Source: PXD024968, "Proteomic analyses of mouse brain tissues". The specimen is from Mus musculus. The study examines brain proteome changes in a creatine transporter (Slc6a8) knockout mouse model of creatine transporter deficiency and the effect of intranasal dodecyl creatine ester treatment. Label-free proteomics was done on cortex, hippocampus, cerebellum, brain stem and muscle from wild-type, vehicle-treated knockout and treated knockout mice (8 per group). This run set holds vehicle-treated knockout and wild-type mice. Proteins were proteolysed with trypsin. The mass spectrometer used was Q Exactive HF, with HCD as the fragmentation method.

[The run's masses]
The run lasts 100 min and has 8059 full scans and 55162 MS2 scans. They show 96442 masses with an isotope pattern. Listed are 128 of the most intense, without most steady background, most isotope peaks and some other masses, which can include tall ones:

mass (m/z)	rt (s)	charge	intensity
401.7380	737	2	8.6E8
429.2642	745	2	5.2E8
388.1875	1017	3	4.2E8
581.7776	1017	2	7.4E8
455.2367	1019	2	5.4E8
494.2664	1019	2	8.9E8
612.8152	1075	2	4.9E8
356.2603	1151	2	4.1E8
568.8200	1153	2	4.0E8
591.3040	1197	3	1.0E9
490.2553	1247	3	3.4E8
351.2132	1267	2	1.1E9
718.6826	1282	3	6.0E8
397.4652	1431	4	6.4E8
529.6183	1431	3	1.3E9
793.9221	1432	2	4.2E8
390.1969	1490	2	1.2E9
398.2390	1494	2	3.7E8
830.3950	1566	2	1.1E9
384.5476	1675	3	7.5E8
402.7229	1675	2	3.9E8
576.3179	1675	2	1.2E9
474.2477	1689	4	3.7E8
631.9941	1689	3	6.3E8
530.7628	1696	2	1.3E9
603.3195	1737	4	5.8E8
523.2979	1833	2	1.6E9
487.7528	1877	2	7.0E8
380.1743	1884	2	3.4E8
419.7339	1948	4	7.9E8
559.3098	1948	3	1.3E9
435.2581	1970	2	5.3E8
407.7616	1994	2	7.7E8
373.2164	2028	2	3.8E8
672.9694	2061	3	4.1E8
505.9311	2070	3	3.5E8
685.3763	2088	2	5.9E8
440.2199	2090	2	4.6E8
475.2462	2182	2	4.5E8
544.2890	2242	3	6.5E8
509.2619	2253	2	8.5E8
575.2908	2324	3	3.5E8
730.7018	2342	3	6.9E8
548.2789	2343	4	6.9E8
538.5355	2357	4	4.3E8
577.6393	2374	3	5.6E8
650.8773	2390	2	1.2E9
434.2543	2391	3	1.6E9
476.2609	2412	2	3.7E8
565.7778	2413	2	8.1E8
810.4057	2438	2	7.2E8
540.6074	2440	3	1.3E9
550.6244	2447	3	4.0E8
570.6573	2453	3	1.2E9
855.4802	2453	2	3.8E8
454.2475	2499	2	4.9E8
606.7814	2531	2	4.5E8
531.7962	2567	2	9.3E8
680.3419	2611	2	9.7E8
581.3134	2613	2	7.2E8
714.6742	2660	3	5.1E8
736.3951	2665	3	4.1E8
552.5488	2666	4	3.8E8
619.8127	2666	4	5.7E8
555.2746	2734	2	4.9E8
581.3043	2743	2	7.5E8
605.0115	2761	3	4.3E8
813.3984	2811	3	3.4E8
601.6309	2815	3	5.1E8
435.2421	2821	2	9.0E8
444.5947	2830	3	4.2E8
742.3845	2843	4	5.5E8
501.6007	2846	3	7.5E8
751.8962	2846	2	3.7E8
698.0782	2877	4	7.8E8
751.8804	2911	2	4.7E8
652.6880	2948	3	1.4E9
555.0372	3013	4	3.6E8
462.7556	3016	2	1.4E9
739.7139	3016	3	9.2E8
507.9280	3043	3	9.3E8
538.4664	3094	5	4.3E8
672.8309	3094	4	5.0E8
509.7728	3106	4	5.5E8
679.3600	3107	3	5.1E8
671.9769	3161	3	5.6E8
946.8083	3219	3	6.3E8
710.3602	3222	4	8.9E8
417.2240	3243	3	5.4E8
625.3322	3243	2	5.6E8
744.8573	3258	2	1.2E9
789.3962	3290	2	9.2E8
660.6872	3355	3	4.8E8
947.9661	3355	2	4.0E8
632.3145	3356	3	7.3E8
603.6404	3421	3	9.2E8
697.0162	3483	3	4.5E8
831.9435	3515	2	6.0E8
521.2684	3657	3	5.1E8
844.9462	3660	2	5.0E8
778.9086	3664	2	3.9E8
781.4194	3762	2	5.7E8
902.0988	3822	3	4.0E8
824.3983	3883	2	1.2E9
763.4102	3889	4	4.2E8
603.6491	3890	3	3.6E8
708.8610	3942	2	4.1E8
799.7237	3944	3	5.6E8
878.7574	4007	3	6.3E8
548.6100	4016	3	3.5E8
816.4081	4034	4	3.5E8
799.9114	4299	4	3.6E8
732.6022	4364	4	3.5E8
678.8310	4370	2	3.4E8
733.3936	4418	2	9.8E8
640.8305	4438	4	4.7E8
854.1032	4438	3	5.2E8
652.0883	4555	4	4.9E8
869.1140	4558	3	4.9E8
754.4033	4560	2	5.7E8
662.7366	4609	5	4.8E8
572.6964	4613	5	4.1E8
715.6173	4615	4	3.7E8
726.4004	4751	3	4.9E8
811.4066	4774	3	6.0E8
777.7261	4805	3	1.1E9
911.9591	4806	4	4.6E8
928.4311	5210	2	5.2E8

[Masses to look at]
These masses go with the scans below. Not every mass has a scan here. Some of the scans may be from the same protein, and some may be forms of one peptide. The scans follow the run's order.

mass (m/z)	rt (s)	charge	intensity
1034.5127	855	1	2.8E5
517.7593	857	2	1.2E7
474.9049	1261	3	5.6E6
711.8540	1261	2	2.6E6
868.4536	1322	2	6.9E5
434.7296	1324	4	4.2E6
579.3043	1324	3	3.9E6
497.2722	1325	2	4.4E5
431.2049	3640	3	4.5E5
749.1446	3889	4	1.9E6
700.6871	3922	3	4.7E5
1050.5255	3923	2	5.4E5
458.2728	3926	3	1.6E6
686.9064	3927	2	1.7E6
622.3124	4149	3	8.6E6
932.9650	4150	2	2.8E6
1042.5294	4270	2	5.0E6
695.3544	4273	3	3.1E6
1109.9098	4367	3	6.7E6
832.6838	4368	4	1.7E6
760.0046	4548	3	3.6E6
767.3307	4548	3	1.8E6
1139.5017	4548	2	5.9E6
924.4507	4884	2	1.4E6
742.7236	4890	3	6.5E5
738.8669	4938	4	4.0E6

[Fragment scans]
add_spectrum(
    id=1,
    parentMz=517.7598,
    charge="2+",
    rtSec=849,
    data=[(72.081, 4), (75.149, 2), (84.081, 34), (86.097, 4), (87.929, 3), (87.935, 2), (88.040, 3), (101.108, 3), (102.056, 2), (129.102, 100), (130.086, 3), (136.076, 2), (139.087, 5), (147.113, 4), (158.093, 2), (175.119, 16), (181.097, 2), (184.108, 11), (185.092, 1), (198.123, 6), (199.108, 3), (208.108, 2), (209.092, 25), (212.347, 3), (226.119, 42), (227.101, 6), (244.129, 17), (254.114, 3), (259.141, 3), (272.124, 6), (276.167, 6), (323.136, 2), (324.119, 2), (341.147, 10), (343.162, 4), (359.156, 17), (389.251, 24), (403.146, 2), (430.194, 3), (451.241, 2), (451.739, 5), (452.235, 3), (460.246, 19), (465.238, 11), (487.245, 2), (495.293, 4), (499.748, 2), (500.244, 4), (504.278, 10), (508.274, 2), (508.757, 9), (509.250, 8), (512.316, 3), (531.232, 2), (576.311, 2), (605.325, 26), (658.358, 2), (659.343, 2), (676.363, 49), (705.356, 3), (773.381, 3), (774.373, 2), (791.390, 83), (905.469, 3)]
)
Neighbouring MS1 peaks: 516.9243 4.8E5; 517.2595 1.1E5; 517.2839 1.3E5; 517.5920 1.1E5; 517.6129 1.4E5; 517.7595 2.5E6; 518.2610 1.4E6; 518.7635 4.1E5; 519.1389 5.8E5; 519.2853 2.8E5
Ranking:
1) DKDATDLTR | high, 99%
Protein: Titin (Ttn, A2ASS6)
Assignments:
* 84.081 = imm K-NH3
* 86.097 = imm L/I
* 88.040 = a1
* 101.108 = imm K
* 158.093 = y1-NH3
* 175.119 = y1
* 226.119 = b2-H2O
* 227.101 = b2-NH3
* 244.129 = b2
* 259.141 = y2-NH3
* 276.167 = y2
* 341.147 = b3-H2O
* 359.156 = b3
* 389.251 = y3
* 403.146 = int DATD
* 430.194 = b4
* 451.241 = y8-H2O++
* 460.246 = y8++
* 504.278 = y4
* 508.757 = parent-H2O++
* 509.250 = parent-NH3++
* 605.325 = y5
* 658.358 = y6-H2O
* 659.343 = y6-NH3
* 676.363 = y6
* 773.381 = y7-H2O
* 791.390 = y7

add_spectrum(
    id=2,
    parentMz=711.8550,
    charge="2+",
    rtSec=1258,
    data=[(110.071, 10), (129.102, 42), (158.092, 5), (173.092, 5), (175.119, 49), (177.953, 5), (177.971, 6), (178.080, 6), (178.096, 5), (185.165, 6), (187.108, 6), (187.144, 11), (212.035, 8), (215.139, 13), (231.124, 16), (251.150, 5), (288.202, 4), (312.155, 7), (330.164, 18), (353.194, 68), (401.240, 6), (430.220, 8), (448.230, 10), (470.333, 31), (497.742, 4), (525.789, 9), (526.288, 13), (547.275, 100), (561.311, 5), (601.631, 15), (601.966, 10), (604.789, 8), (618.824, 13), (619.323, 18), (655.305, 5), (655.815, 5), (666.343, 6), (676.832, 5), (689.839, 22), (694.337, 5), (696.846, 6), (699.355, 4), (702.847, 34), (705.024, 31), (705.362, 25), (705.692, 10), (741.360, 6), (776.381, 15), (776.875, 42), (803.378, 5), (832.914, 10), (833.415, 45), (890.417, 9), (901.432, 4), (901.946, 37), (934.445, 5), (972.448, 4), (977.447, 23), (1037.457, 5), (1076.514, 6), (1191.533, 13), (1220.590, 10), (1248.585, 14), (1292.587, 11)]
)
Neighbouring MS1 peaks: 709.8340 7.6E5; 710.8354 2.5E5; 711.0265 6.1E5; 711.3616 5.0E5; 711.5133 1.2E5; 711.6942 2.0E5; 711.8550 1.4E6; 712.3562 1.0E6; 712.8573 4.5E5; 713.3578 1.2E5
Ranking:
1) ITDVSSDRC[Carbamidomethyl]TIR | high, 99%
Protein: Titin (Ttn, A2ASS6)
Assignments:
* 158.092 = y1-NH3
* 175.119 = y1
* 187.144 = a2
* 215.139 = b2
* 288.202 = y2
* 312.155 = b3-H2O
* 330.164 = b3
* 497.742 = y8++
* 547.275 = y9++
* 604.789 = y10++
* 655.305 = y11++
* 702.847 = parent-H2O++
* 803.378 = y6-NH3
* 890.417 = y7-NH3
* 977.447 = y8-NH3
* 1076.514 = y9-NH3
* 1191.533 = y10-NH3
* 1220.590 = a11
* 1248.585 = b11
* 1292.587 = y11-NH3

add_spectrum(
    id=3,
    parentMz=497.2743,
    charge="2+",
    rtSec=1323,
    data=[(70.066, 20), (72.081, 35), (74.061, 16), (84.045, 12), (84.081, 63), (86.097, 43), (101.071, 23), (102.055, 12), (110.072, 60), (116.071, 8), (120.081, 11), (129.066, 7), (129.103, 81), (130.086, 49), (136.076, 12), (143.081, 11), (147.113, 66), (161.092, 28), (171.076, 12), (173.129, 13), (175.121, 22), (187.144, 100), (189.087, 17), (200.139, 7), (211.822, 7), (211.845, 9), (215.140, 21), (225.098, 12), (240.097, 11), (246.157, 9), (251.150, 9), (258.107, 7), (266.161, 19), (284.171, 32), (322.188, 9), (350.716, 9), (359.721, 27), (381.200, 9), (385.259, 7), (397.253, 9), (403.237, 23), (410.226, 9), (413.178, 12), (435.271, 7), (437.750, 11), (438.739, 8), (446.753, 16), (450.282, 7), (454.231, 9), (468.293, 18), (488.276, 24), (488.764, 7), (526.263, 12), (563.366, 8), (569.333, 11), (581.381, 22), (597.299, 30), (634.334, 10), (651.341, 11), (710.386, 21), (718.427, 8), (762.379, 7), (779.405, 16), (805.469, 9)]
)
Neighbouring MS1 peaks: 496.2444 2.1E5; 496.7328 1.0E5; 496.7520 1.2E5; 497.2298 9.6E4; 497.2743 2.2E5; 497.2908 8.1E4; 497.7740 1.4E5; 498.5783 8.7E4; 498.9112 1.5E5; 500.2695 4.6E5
Ranking:
1) TSSHLAIHK | high, 99%
Protein: Titin (Ttn, A2ASS6)
Assignments:
* 74.061 = a1
* 84.081 = imm K-NH3
* 86.097 = imm L/I
* 110.072 = imm H
* 129.103 = y1-H2O
* 130.086 = y1-NH3
* 147.113 = y1
* 161.092 = a2
* 171.076 = b2-H2O
* 189.087 = b2
* 225.098 = int SH
* 251.150 = int HL
* 258.107 = b3-H2O
* 266.161 = y2-H2O
* 284.171 = y2
* 322.188 = int HLA
* 359.721 = y6++
* 397.253 = y3
* 403.237 = y7++
* 413.178 = b4
* 435.271 = int HLAI
* 437.750 = y8-H2O++
* 446.753 = y8++
* 450.282 = y4-H2O
* 468.293 = y4
* 488.276 = parent-H2O++
* 488.764 = parent-NH3++
* 526.263 = b5
* 581.381 = y5
* 597.299 = b6
* 710.386 = b7
* 805.469 = y7

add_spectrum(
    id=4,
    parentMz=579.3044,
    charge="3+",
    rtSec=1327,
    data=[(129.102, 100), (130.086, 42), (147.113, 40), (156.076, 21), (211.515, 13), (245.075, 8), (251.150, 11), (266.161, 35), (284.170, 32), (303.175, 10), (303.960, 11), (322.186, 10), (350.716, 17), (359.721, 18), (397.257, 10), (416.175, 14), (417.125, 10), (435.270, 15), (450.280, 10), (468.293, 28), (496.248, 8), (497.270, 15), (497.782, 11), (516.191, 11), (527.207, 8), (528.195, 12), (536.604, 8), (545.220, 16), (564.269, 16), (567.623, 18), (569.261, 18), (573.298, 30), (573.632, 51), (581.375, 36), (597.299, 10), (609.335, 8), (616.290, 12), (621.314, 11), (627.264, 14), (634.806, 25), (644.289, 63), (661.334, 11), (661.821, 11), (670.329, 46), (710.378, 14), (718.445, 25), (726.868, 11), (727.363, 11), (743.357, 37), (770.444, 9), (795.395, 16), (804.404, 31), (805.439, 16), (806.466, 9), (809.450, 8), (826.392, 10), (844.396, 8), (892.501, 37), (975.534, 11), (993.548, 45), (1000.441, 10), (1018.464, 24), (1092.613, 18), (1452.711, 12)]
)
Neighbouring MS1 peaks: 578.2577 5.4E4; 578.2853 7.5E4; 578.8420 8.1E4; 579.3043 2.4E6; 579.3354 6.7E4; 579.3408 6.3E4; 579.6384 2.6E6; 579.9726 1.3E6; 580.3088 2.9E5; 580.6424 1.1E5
Against scan 3, this peptide measures about 742.36 Da heavier. The two peak together, so the shorter may have broken off the longer in the ion source. The peaks in common include that scan's y1, y2, y3, y4, y5 and y6++.
Ranking:
1) KGDDEVVTSSHLAIHK | high, 99%
Protein: Titin (Ttn, A2ASS6)
Assignments:
* 129.102 = y1-H2O
* 130.086 = y1-NH3
* 147.113 = y1
* 245.075 = int DE
* 251.150 = int HL
* 266.161 = y2-H2O
* 284.170 = y2
* 322.186 = int HLA
* 359.721 = y6++
* 397.257 = y3
* 416.175 = b4
* 417.125 = int GDDE
* 435.270 = int HLAI
* 450.280 = y4-H2O
* 468.293 = y4
* 497.270 = y9++
* 527.207 = b5-H2O
* 528.195 = b5-NH3
* 536.604 = y15+++
* 545.220 = b5
* 569.261 = b11-H2O++
* 573.298 = parent-H2O+++
* 573.632 = parent-NH3+++
* 581.375 = y5
* 616.290 = a6
* 627.264 = b6-NH3
* 634.806 = b12++
* 644.289 = b6
* 661.334 = b13-H2O++
* 661.821 = b13-NH3++
* 670.329 = b13++
* 718.445 = y6
* 726.868 = b14++
* 727.363 = b14++ isotope
* 743.357 = b7
* 795.395 = b15++
* 804.404 = y15++
* 826.392 = b8-H2O
* 844.396 = b8
* 892.501 = y8
* 975.534 = y9-H2O
* 993.548 = y9
* 1000.441 = b10-H2O
* 1018.464 = b10
* 1092.613 = y10
* 1452.711 = b14

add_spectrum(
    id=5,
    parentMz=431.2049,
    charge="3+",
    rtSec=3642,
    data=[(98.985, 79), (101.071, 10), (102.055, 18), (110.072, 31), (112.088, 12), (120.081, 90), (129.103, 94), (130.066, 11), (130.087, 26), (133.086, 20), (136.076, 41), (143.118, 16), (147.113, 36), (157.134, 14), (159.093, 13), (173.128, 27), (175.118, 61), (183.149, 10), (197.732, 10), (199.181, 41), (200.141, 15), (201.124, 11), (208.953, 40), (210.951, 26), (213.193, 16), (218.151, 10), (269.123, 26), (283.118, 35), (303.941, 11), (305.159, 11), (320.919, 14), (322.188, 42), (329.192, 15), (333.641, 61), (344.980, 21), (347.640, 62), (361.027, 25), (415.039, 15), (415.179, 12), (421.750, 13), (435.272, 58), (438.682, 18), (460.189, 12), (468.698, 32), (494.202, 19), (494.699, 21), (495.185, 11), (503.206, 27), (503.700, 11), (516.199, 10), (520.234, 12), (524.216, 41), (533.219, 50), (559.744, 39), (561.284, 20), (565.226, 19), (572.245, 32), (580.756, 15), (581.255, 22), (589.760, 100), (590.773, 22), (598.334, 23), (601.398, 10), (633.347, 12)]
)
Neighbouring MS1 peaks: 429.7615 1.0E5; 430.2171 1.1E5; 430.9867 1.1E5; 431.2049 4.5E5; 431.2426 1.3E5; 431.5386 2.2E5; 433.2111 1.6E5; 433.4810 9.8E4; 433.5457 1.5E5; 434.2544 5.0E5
Ranking:
1) LIEGNEYIFR plus a calcium ion in place of two protons (+37.947 Da), site not determined | low, 45%
2) LLEGNEYIFR, carrying a calcium ion in place of two protons (+37.947 Da) at an undetermined site | low, 45%
Protein: Titin (Ttn, A2ASS6)
Assignments, taking the likeliest candidate:
* 102.055 = imm E
* 112.088 = imm R-NH3
* 120.081 = imm F
* 136.076 = imm Y
* 175.118 = y1
* 199.181 = a2
* 305.159 = y2-NH3
* 322.188 = y2
* 435.272 = y3
* 524.216 = y8-H2O++
* 533.219 = y8++
* 565.226 = b5
* 580.756 = y9-H2O++
* 581.255 = y9-NH3++
* 589.760 = y9++
* 598.334 = y4

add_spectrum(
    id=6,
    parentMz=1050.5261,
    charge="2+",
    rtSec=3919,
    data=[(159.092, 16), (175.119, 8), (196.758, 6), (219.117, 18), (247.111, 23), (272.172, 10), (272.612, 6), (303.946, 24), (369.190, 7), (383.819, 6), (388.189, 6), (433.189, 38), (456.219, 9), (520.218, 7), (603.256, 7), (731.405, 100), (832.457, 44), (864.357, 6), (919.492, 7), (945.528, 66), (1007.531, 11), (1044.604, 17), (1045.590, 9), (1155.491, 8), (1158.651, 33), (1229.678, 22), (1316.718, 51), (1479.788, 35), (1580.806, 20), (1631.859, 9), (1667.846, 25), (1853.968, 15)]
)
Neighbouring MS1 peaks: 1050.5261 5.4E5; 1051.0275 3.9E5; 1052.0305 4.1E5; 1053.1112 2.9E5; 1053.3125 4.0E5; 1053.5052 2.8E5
Ranking:
1) M[Oxidation]VWSTYSANVLTPSATVTR | high, 99%
Protein: Titin (Ttn, A2ASS6)
Assignments:
* 159.092 = imm W
* 175.119 = y1
* 219.117 = a2
* 247.111 = b2
* 369.190 = b3-CH4SO
* 433.189 = b3
* 520.218 = b4
* 603.256 = b5-H2O
* 731.405 = y7
* 832.457 = y8
* 945.528 = y9
* 1044.604 = y10
* 1155.491 = b10
* 1158.651 = y11
* 1229.678 = y12
* 1316.718 = y13
* 1479.788 = y14
* 1580.806 = y15
* 1667.846 = y16
* 1853.968 = y17

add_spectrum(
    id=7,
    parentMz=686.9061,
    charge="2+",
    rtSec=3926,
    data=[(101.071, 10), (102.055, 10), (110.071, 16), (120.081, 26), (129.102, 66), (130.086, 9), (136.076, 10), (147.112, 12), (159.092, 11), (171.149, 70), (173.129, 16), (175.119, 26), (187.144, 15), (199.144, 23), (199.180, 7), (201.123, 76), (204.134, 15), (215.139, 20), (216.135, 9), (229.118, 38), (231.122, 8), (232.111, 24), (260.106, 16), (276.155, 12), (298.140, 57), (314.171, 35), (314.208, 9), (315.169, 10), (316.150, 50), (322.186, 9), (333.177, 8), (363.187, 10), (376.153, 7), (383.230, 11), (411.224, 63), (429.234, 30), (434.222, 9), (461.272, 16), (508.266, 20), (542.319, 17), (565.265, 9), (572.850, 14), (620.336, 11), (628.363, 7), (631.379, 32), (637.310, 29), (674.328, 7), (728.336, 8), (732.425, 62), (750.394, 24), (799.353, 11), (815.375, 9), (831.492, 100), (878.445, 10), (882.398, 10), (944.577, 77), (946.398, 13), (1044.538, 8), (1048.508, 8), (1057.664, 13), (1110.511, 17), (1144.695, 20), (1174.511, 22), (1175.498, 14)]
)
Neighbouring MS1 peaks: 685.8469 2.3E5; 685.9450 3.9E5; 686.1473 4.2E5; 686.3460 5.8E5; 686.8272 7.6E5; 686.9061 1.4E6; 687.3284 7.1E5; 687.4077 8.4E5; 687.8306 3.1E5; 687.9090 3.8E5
Ranking:
1) DLSLIVTGLKEGK | high, 99%
Protein: Titin (Ttn, A2ASS6)
Assignments:
* 102.055 = imm E
* 129.102 = y1-H2O
* 130.086 = y1-NH3
* 147.112 = y1
* 201.123 = a2
* 204.134 = y2
* 229.118 = b2
* 298.140 = b3-H2O
* 314.208 = int LSL
* 315.169 = y3-H2O
* 316.150 = b3
* 333.177 = y3
* 411.224 = b4-H2O
* 429.234 = b4
* 461.272 = y4
* 542.319 = b5
* 572.850 = y11++
* 631.379 = y6
* 732.425 = y7
* 831.492 = y8
* 944.577 = y9
* 1057.664 = y10
* 1144.695 = y11
Looks chimeric with: VVDLM[Oxidation]AYMASKE (2+, m/z 686.83): b2 199.144, y2 276.155, b3 314.171, y3 363.187, y4 434.222, y5 565.265, y8 946.398, y10 1174.511

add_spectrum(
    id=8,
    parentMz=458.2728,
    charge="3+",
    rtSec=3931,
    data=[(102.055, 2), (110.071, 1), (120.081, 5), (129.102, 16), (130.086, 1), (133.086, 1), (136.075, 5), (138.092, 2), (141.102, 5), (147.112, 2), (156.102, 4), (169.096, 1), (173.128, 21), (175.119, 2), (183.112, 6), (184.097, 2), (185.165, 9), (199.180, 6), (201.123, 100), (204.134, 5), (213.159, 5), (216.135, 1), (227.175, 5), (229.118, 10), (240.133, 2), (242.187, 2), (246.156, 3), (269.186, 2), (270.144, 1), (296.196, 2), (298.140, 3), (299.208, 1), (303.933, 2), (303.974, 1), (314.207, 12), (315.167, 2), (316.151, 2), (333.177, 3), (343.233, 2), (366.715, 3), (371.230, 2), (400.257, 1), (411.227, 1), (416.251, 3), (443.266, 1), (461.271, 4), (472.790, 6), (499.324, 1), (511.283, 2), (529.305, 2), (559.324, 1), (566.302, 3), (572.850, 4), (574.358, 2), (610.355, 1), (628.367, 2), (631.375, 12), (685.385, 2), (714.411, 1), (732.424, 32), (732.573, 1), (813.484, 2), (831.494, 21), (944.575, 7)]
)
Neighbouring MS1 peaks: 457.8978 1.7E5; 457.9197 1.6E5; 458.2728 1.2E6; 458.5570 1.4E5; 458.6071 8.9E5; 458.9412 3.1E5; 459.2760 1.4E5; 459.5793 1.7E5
Same neutral mass as scan 7, in a different charge state and at about the same time. Recurring here: that scan's y2, y3, y4, y6, y7, y8, y9 and y11++.
Ranking:
1) DLSLIVTGLKEGK | high, 99%
Protein: Titin (Ttn, A2ASS6)
Assignments:
* 102.055 = imm E
* 129.102 = y1-H2O
* 130.086 = y1-NH3
* 147.112 = y1
* 185.165 = int IV-CO
* 199.180 = int LI-CO
* 201.123 = a2
* 204.134 = y2
* 213.159 = int IV
* 227.175 = int LI
* 229.118 = b2
* 242.187 = int LK
* 296.196 = int LSL-H2O
* 298.140 = b3-H2O
* 299.208 = int GLK
* 314.207 = int LSL
* 315.167 = y3-H2O
* 316.151 = b3
* 333.177 = y3
* 366.715 = y7++
* 371.230 = int LKE
* 400.257 = int TGLK
* 411.227 = b4-H2O
* 416.251 = y8++
* 443.266 = y4-H2O
* 461.271 = y4
* 472.790 = y9++
* 572.850 = y11++
* 574.358 = y5
* 631.375 = y6
* 714.411 = y7-H2O
* 732.424 = y7
* 813.484 = y8-H2O
* 831.494 = y8
* 944.575 = y9

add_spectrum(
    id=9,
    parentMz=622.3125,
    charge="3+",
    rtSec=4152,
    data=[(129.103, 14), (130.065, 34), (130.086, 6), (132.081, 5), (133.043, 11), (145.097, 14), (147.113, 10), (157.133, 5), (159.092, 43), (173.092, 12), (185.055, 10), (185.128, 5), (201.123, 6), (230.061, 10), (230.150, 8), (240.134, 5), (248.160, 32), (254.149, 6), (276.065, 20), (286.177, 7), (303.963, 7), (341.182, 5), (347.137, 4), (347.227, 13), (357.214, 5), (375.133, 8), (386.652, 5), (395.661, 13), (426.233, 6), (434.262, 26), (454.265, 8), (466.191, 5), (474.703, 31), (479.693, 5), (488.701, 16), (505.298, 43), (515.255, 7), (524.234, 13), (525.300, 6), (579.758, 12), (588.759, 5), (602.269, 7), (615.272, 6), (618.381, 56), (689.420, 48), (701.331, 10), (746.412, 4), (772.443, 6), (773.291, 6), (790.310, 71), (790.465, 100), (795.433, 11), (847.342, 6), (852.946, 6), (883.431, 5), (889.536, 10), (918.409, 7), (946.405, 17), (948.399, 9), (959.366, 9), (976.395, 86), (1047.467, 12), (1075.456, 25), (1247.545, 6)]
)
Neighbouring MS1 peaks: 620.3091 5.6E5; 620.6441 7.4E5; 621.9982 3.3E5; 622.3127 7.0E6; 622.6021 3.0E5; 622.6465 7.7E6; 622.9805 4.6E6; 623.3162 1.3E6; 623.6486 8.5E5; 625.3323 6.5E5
Ranking:
1) C[Carbamidomethyl]DVSRGDWVTALASVTK | high, 99%
Protein: Titin (Ttn, A2ASS6)
Assignments:
* 129.103 = y1-H2O
* 130.086 = y1-NH3
* 133.043 = a1
* 145.097 = int TA-CO
* 147.113 = y1
* 157.133 = int AL-CO
* 159.092 = imm W
* 173.092 = int TA
* 185.128 = int AL
* 201.123 = int VT
* 230.150 = y2-H2O
* 248.160 = y2
* 276.065 = b2
* 286.177 = int TAL
* 347.137 = a3
* 347.227 = y3
* 357.214 = int TALA
* 375.133 = b3
* 386.652 = b7-H2O++
* 395.661 = b7++
* 434.262 = y4
* 479.693 = b8-H2O++
* 488.701 = b8++
* 505.298 = y5
* 579.758 = b10-H2O++
* 588.759 = b10++
* 615.272 = b11-H2O++
* 618.381 = y6
* 689.420 = y7
* 773.291 = b7-NH3
* 790.310 = b7
* 790.465 = y8
* 795.433 = y15++
* 852.946 = y16++
* 889.536 = y9
* 948.399 = a8
* 959.366 = b8-NH3
* 976.395 = b8
* 1047.467 = a9
* 1075.456 = b9
* 1247.545 = b11

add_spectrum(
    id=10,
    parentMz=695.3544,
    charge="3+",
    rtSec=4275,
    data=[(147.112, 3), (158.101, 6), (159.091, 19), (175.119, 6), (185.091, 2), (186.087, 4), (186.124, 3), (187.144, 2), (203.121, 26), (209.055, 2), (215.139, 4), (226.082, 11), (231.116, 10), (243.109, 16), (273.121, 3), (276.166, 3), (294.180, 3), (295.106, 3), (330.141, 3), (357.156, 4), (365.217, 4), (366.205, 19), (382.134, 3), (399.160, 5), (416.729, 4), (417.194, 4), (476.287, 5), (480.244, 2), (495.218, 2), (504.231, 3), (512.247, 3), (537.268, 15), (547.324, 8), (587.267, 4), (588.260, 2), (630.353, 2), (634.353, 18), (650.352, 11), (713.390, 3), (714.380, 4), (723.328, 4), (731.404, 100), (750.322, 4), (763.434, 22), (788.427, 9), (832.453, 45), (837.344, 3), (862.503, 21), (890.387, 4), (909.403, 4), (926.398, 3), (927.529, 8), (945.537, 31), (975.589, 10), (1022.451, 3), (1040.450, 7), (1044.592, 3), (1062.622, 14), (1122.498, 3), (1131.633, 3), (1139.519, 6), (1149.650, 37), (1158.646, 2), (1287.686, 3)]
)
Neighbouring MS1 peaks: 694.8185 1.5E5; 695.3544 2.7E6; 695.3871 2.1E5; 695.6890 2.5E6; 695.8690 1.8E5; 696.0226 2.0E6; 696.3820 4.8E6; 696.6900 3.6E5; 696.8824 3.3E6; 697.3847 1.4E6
Relative to scan 6, this peptide measures about 16.00 Da lighter. Shared peaks include scan 6's y1, y7, y8, y9, y10 and y11. Shifted by that mass: scan 6's b2 to 231.116, b3 to 417.194, b4 to 504.231, b10 to 1139.519.
Ranking:
1) MVWSTYSANVLTPSATVTR | high, 99%
Protein: Titin (Ttn, A2ASS6)
Assignments:
* 159.091 = imm W
* 175.119 = y1
* 185.091 = int PS
* 186.087 = int AN
* 187.144 = int LT-CO
* 203.121 = a2
* 215.139 = int LT
* 231.116 = b2
* 273.121 = int SAN
* 276.166 = y2
* 366.205 = y7++
* 416.729 = y8++
* 417.194 = b3
* 476.287 = y4
* 504.231 = b4
* 547.324 = y5
* 587.267 = b5-H2O
* 634.353 = y6
* 650.352 = y13-NH3++
* 713.390 = y7-H2O
* 714.380 = y7-NH3
* 731.404 = y7
* 750.322 = b6-H2O
* 832.453 = y8
* 926.398 = b8
* 927.529 = y9-H2O
* 945.537 = y9
* 1022.451 = b9-H2O
* 1040.450 = b9
* 1044.592 = y10
* 1122.498 = b10-NH3
* 1139.519 = b10
* 1158.646 = y11

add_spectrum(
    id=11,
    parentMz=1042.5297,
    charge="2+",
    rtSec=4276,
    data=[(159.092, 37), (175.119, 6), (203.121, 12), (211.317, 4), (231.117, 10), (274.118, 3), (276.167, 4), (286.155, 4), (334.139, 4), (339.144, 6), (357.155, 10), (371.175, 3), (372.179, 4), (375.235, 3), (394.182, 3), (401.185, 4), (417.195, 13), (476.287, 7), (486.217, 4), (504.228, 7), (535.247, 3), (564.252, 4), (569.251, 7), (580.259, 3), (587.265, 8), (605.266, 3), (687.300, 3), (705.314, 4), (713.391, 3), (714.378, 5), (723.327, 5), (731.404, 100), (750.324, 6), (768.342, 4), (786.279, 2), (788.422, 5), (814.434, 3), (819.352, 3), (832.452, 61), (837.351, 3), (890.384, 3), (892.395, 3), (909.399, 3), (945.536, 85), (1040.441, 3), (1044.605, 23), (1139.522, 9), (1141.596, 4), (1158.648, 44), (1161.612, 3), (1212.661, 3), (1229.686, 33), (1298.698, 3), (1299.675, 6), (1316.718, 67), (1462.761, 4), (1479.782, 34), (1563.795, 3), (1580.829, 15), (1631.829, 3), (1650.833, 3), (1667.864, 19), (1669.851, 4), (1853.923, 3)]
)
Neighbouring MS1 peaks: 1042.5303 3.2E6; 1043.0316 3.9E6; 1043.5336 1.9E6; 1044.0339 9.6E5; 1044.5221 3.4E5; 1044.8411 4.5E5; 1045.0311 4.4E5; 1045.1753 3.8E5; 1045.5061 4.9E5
The same neutral mass as scan 10, in a different charge state and at about the same time. Shared peaks include scan 10's y1, y2, y4, y7, y8, y9, y10 and y11.
Ranking:
1) MVWSTYSANVLTPSATVTR | high, 99%
Protein: Titin (Ttn, A2ASS6)
Assignments:
* 159.092 = imm W
* 175.119 = y1
* 203.121 = a2
* 231.117 = b2
* 274.118 = int WS
* 276.167 = y2
* 286.155 = int VW
* 375.235 = y3
* 417.195 = b3
* 476.287 = y4
* 486.217 = b4-H2O
* 504.228 = b4
* 587.265 = b5-H2O
* 713.391 = y7-H2O
* 714.378 = y7-NH3
* 731.404 = y7
* 750.324 = b6-H2O
* 768.342 = b6
* 814.434 = y8-H2O
* 832.452 = y8
* 945.536 = y9
* 1044.605 = y10
* 1139.522 = b10
* 1158.648 = y11
* 1212.661 = y12-NH3
* 1229.686 = y12
* 1298.698 = y13-H2O
* 1316.718 = y13
* 1462.761 = y14-NH3
* 1479.782 = y14
* 1563.795 = y15-NH3
* 1580.829 = y15
* 1650.833 = y16-NH3
* 1667.864 = y16

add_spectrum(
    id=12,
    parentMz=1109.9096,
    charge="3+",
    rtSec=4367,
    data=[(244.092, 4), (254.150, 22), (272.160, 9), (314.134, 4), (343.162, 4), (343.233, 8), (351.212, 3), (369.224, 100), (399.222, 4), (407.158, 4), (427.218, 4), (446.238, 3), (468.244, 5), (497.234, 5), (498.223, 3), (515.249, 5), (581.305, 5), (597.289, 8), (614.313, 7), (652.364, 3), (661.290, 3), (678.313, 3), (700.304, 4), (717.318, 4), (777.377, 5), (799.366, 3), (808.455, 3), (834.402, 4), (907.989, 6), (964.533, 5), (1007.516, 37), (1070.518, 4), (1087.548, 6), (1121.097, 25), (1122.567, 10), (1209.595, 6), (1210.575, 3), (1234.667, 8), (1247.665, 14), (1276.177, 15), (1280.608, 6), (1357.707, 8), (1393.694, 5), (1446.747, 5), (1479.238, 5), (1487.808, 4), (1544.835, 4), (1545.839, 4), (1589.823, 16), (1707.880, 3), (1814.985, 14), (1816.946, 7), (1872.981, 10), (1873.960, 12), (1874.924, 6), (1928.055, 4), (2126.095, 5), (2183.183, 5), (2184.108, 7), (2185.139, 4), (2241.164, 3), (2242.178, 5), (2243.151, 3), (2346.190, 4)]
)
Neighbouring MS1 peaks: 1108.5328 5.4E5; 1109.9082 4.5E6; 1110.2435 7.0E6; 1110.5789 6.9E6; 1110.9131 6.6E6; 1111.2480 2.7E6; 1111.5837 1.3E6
Ranking:
1) VTAVNEYGPGVPTDIPKPVLASDPLSEPDPPR | fairly high, 90%
Protein: Titin (Ttn, A2ASS6)
Assignments:
* 244.092 = int NE
* 254.150 = b3-H2O
* 272.160 = b3
* 314.134 = int PTD
* 343.162 = int VNE
* 351.212 = y3-H2O
* 369.224 = y3
* 407.158 = int NEY
* 427.218 = int PTDI
* 468.244 = b5-NH3
* 581.305 = y5
* 597.289 = b6-NH3
* 614.313 = b6
* 652.364 = int PTDIPK
* 777.377 = b7
* 834.402 = b8
* 907.989 = y17++
* 964.533 = y18++
* 1007.516 = y9
* 1070.518 = b11-NH3
* 1087.548 = b11
* 1121.097 = y21++
* 1209.595 = y11
* 1247.665 = y24++
* 1276.177 = y25++
* 1280.608 = y12
* 1357.707 = y26++
* 1393.694 = y13
* 1479.238 = y28++
* 1589.823 = y15
* 1814.985 = y17
* 1928.055 = y18
* 2126.095 = y20-H2O
* 2241.164 = y21
* 2242.178 = y21 isotope

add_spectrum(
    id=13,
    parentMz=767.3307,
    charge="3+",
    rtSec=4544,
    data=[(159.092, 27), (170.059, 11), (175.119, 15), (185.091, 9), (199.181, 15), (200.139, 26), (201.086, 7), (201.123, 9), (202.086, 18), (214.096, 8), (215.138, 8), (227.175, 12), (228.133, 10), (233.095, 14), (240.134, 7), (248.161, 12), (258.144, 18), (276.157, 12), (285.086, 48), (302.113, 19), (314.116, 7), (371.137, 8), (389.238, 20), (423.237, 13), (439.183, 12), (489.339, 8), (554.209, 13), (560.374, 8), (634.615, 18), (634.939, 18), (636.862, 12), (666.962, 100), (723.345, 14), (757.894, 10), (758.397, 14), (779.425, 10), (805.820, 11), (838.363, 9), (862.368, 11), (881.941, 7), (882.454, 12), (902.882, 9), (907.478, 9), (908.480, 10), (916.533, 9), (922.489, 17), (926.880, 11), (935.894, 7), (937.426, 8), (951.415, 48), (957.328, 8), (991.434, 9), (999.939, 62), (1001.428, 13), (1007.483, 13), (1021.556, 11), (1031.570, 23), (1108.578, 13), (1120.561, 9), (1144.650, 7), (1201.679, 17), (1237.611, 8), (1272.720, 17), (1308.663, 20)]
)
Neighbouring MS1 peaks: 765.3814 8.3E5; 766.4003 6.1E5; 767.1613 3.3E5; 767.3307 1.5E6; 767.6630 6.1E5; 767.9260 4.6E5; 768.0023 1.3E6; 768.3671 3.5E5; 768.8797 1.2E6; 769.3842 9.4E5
Ranking:
1) WDPPEDDGGC[Carbamidomethyl]EIQNYILEK with a sodium ion in place of a proton (+21.982 Da); the site is not settled | fairly high, 90%
Protein: Titin (Ttn, A2ASS6)
Assignments:
* 159.092 = imm W
* 258.144 = y2-H2O
* 276.157 = y2
* 302.113 = b2
* 389.238 = y3
* 439.183 = int DPPE
* 554.209 = int PPEDD
* 666.962 = y17+++
* 723.345 = y12++
* 779.425 = y6
* 838.363 = y14++
* 902.882 = y15++
* 907.478 = y7
* 908.480 = y7 isotope
* 951.415 = y16++
* 991.434 = y17-NH3++
* 999.939 = y17++

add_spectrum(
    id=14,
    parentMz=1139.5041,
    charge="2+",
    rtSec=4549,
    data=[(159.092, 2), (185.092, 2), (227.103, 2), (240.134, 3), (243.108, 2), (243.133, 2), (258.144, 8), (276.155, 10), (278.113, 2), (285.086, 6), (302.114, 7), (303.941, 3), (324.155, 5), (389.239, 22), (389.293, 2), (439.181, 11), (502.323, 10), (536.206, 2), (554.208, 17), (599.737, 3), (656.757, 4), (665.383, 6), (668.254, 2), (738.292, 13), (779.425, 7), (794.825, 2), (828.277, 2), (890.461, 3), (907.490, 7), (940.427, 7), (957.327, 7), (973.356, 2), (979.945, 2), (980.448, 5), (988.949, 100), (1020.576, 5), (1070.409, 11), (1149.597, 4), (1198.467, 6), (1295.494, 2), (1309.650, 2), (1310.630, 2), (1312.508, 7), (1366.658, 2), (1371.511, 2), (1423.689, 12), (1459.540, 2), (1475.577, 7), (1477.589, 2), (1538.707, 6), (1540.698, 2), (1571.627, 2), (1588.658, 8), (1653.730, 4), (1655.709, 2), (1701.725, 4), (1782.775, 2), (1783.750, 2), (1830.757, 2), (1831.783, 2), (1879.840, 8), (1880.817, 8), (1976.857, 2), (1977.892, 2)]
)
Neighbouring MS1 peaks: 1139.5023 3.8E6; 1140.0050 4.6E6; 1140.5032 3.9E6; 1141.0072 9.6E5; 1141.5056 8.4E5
Compared with scan 13, the neutral mass is about 21.98 Da lighter. Recurring here: that scan's b2, y2, y3, y6 and y7. Moved by the same mass, divided by the ion's charge: scan 13's y16++ to 940.427, y17++ to 988.949.
Ranking:
1) WDPPEDDGGC[Carbamidomethyl]EIQNYILEK | high, 99%
Protein: Titin (Ttn, A2ASS6)
Assignments:
* 159.092 = imm W
* 227.103 = int PE
* 243.108 = int QN
* 243.133 = int EI
* 258.144 = y2-H2O
* 276.155 = y2
* 278.113 = int NY
* 302.114 = b2
* 324.155 = int PPE
* 389.239 = y3
* 439.181 = int DPPE
* 502.323 = y4
* 554.208 = int PPEDD
* 665.383 = y5
* 779.425 = y6
* 890.461 = y7-NH3
* 907.490 = y7
* 940.427 = y16++
* 979.945 = y17-H2O++
* 980.448 = y17-NH3++
* 988.949 = y17++
* 1020.576 = y8
* 1149.597 = y9
* 1309.650 = y10
* 1366.658 = y11
* 1371.511 = b12
* 1423.689 = y12
* 1538.707 = y13
* 1653.730 = y14
* 1782.775 = y15
* 1879.840 = y16
* 1976.857 = y17

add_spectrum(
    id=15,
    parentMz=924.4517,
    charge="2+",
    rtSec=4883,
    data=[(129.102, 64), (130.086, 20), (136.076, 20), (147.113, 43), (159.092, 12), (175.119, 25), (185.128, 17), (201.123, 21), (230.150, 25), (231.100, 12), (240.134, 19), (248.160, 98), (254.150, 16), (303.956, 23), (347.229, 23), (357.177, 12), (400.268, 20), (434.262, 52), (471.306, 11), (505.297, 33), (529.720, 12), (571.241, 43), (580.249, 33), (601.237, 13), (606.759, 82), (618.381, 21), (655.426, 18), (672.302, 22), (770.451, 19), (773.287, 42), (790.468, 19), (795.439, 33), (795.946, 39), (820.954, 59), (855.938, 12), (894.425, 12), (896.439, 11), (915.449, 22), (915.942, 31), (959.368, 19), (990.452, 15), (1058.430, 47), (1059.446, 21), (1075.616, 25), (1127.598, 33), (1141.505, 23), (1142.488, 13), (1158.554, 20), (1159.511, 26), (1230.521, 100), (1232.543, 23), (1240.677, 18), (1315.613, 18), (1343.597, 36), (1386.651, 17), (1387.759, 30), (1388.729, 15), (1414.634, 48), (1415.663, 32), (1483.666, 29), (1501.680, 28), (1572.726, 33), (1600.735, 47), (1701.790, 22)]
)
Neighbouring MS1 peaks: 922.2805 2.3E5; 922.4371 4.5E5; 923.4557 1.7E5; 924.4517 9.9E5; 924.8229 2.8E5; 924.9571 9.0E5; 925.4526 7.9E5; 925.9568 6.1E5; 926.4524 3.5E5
Against scan 9, this peptide measures about 17.03 Da lighter. Recurring here: scan 9's y1, y2, y3, y4, y5, y6, y8 and y15++. Moved by the same mass, divided by the ion's charge: scan 9's b7 to 773.287, b8 to 959.368, b9 to 1058.430, b10++ to 580.249, b11 to 1230.521.
Ranking:
1) C[Pyro-carbamidomethyl]DVSRGDWVTALASVTK | medium, 75%
Protein: Titin (Ttn, A2ASS6), if the peptide is right
Assignments:
* 129.102 = y1-H2O
* 130.086 = y1-NH3
* 147.113 = y1
* 159.092 = imm W
* 185.128 = int AL
* 201.123 = int VT
* 230.150 = y2-H2O
* 248.160 = y2
* 347.229 = y3
* 434.262 = y4
* 505.297 = y5
* 529.720 = b9++
* 571.241 = b10-H2O++
* 580.249 = b10++
* 601.237 = b5
* 606.759 = b11-H2O++
* 618.381 = y6
* 672.302 = b12++
* 773.287 = b7
* 790.468 = y8
* 795.439 = y15++
* 795.946 = y15++ isotope
* 915.449 = parent-H2O++
* 915.942 = parent-NH3++
* 959.368 = b8
* 1058.430 = b9
* 1075.616 = y10
* 1230.521 = b11
* 1315.613 = a12
* 1343.597 = b12
* 1386.651 = a13
* 1414.634 = b13
* 1483.666 = b14-H2O
* 1501.680 = b14
* 1600.735 = b15
* 1701.790 = b16

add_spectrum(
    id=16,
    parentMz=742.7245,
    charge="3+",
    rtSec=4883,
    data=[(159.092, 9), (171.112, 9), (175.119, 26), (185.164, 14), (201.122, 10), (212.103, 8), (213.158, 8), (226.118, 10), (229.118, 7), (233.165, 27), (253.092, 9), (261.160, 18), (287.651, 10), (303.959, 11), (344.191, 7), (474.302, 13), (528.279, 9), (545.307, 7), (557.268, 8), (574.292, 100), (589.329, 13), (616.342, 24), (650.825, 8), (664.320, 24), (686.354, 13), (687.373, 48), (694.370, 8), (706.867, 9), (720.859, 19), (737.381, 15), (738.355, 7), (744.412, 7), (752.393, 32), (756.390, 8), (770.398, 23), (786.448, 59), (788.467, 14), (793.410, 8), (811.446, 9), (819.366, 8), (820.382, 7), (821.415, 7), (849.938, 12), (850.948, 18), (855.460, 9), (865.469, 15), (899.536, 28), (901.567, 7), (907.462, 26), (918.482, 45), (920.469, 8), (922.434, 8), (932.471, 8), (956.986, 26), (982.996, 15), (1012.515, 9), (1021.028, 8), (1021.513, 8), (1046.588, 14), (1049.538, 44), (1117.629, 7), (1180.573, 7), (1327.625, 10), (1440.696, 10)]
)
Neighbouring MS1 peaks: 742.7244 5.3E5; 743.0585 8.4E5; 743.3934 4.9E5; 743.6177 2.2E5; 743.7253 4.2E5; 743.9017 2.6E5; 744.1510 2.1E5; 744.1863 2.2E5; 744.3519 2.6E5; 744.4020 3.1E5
Ranking: no reliable match

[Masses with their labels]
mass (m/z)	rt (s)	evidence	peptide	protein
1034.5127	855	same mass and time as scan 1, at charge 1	DKDATDLTR	Ttn
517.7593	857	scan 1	DKDATDLTR	Ttn
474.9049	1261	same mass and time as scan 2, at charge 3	ITDVSSDRC[Carbamidomethyl]TIR	Ttn
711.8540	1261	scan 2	ITDVSSDRC[Carbamidomethyl]TIR	Ttn
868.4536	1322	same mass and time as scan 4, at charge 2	KGDDEVVTSSHLAIHK	Ttn
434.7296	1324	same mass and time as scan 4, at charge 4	KGDDEVVTSSHLAIHK	Ttn
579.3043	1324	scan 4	KGDDEVVTSSHLAIHK	Ttn
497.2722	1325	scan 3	TSSHLAIHK	Ttn
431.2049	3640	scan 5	LIEGNEYIFR and a calcium ion in place of two protons (+37.947 Da), position not fixed by the fragments (I or L uncertain)	Ttn
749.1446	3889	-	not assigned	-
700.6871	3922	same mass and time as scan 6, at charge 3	M[Oxidation]VWSTYSANVLTPSATVTR	Ttn
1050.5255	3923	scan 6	M[Oxidation]VWSTYSANVLTPSATVTR	Ttn
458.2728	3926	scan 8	DLSLIVTGLKEGK	Ttn
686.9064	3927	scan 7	DLSLIVTGLKEGK	Ttn
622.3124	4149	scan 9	C[Carbamidomethyl]DVSRGDWVTALASVTK	Ttn
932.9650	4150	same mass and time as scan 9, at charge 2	C[Carbamidomethyl]DVSRGDWVTALASVTK	Ttn
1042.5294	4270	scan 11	MVWSTYSANVLTPSATVTR	Ttn
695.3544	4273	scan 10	MVWSTYSANVLTPSATVTR	Ttn
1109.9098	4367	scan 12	VTAVNEYGPGVPTDIPKPVLASDPLSEPDPPR	Ttn
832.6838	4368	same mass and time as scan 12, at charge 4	VTAVNEYGPGVPTDIPKPVLASDPLSEPDPPR	Ttn
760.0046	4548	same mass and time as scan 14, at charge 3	WDPPEDDGGC[Carbamidomethyl]EIQNYILEK	Ttn
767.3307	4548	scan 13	WDPPEDDGGC[Carbamidomethyl]EIQNYILEK plus a sodium ion in place of a proton (+21.982 Da), site not determined	Ttn
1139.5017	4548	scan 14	WDPPEDDGGC[Carbamidomethyl]EIQNYILEK	Ttn
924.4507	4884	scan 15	C[Pyro-carbamidomethyl]DVSRGDWVTALASVTK (uncertain)	Ttn, if the peptide is right
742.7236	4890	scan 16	not assigned	-
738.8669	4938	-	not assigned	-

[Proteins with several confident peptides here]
- Scans 1, 2, 3, 4, 5, 6, 7, 8, 9, 10, 11, 12, 13 and 14: 10 peptides of Titin (Ttn, A2ASS6). These scans cover residues 20027-20035, 20094-20124, 20130-20158, 20561-20592, 20644-20656, 20723-20738 and 20821-20837 of its 35213 residues. Scan 15 may belong here too.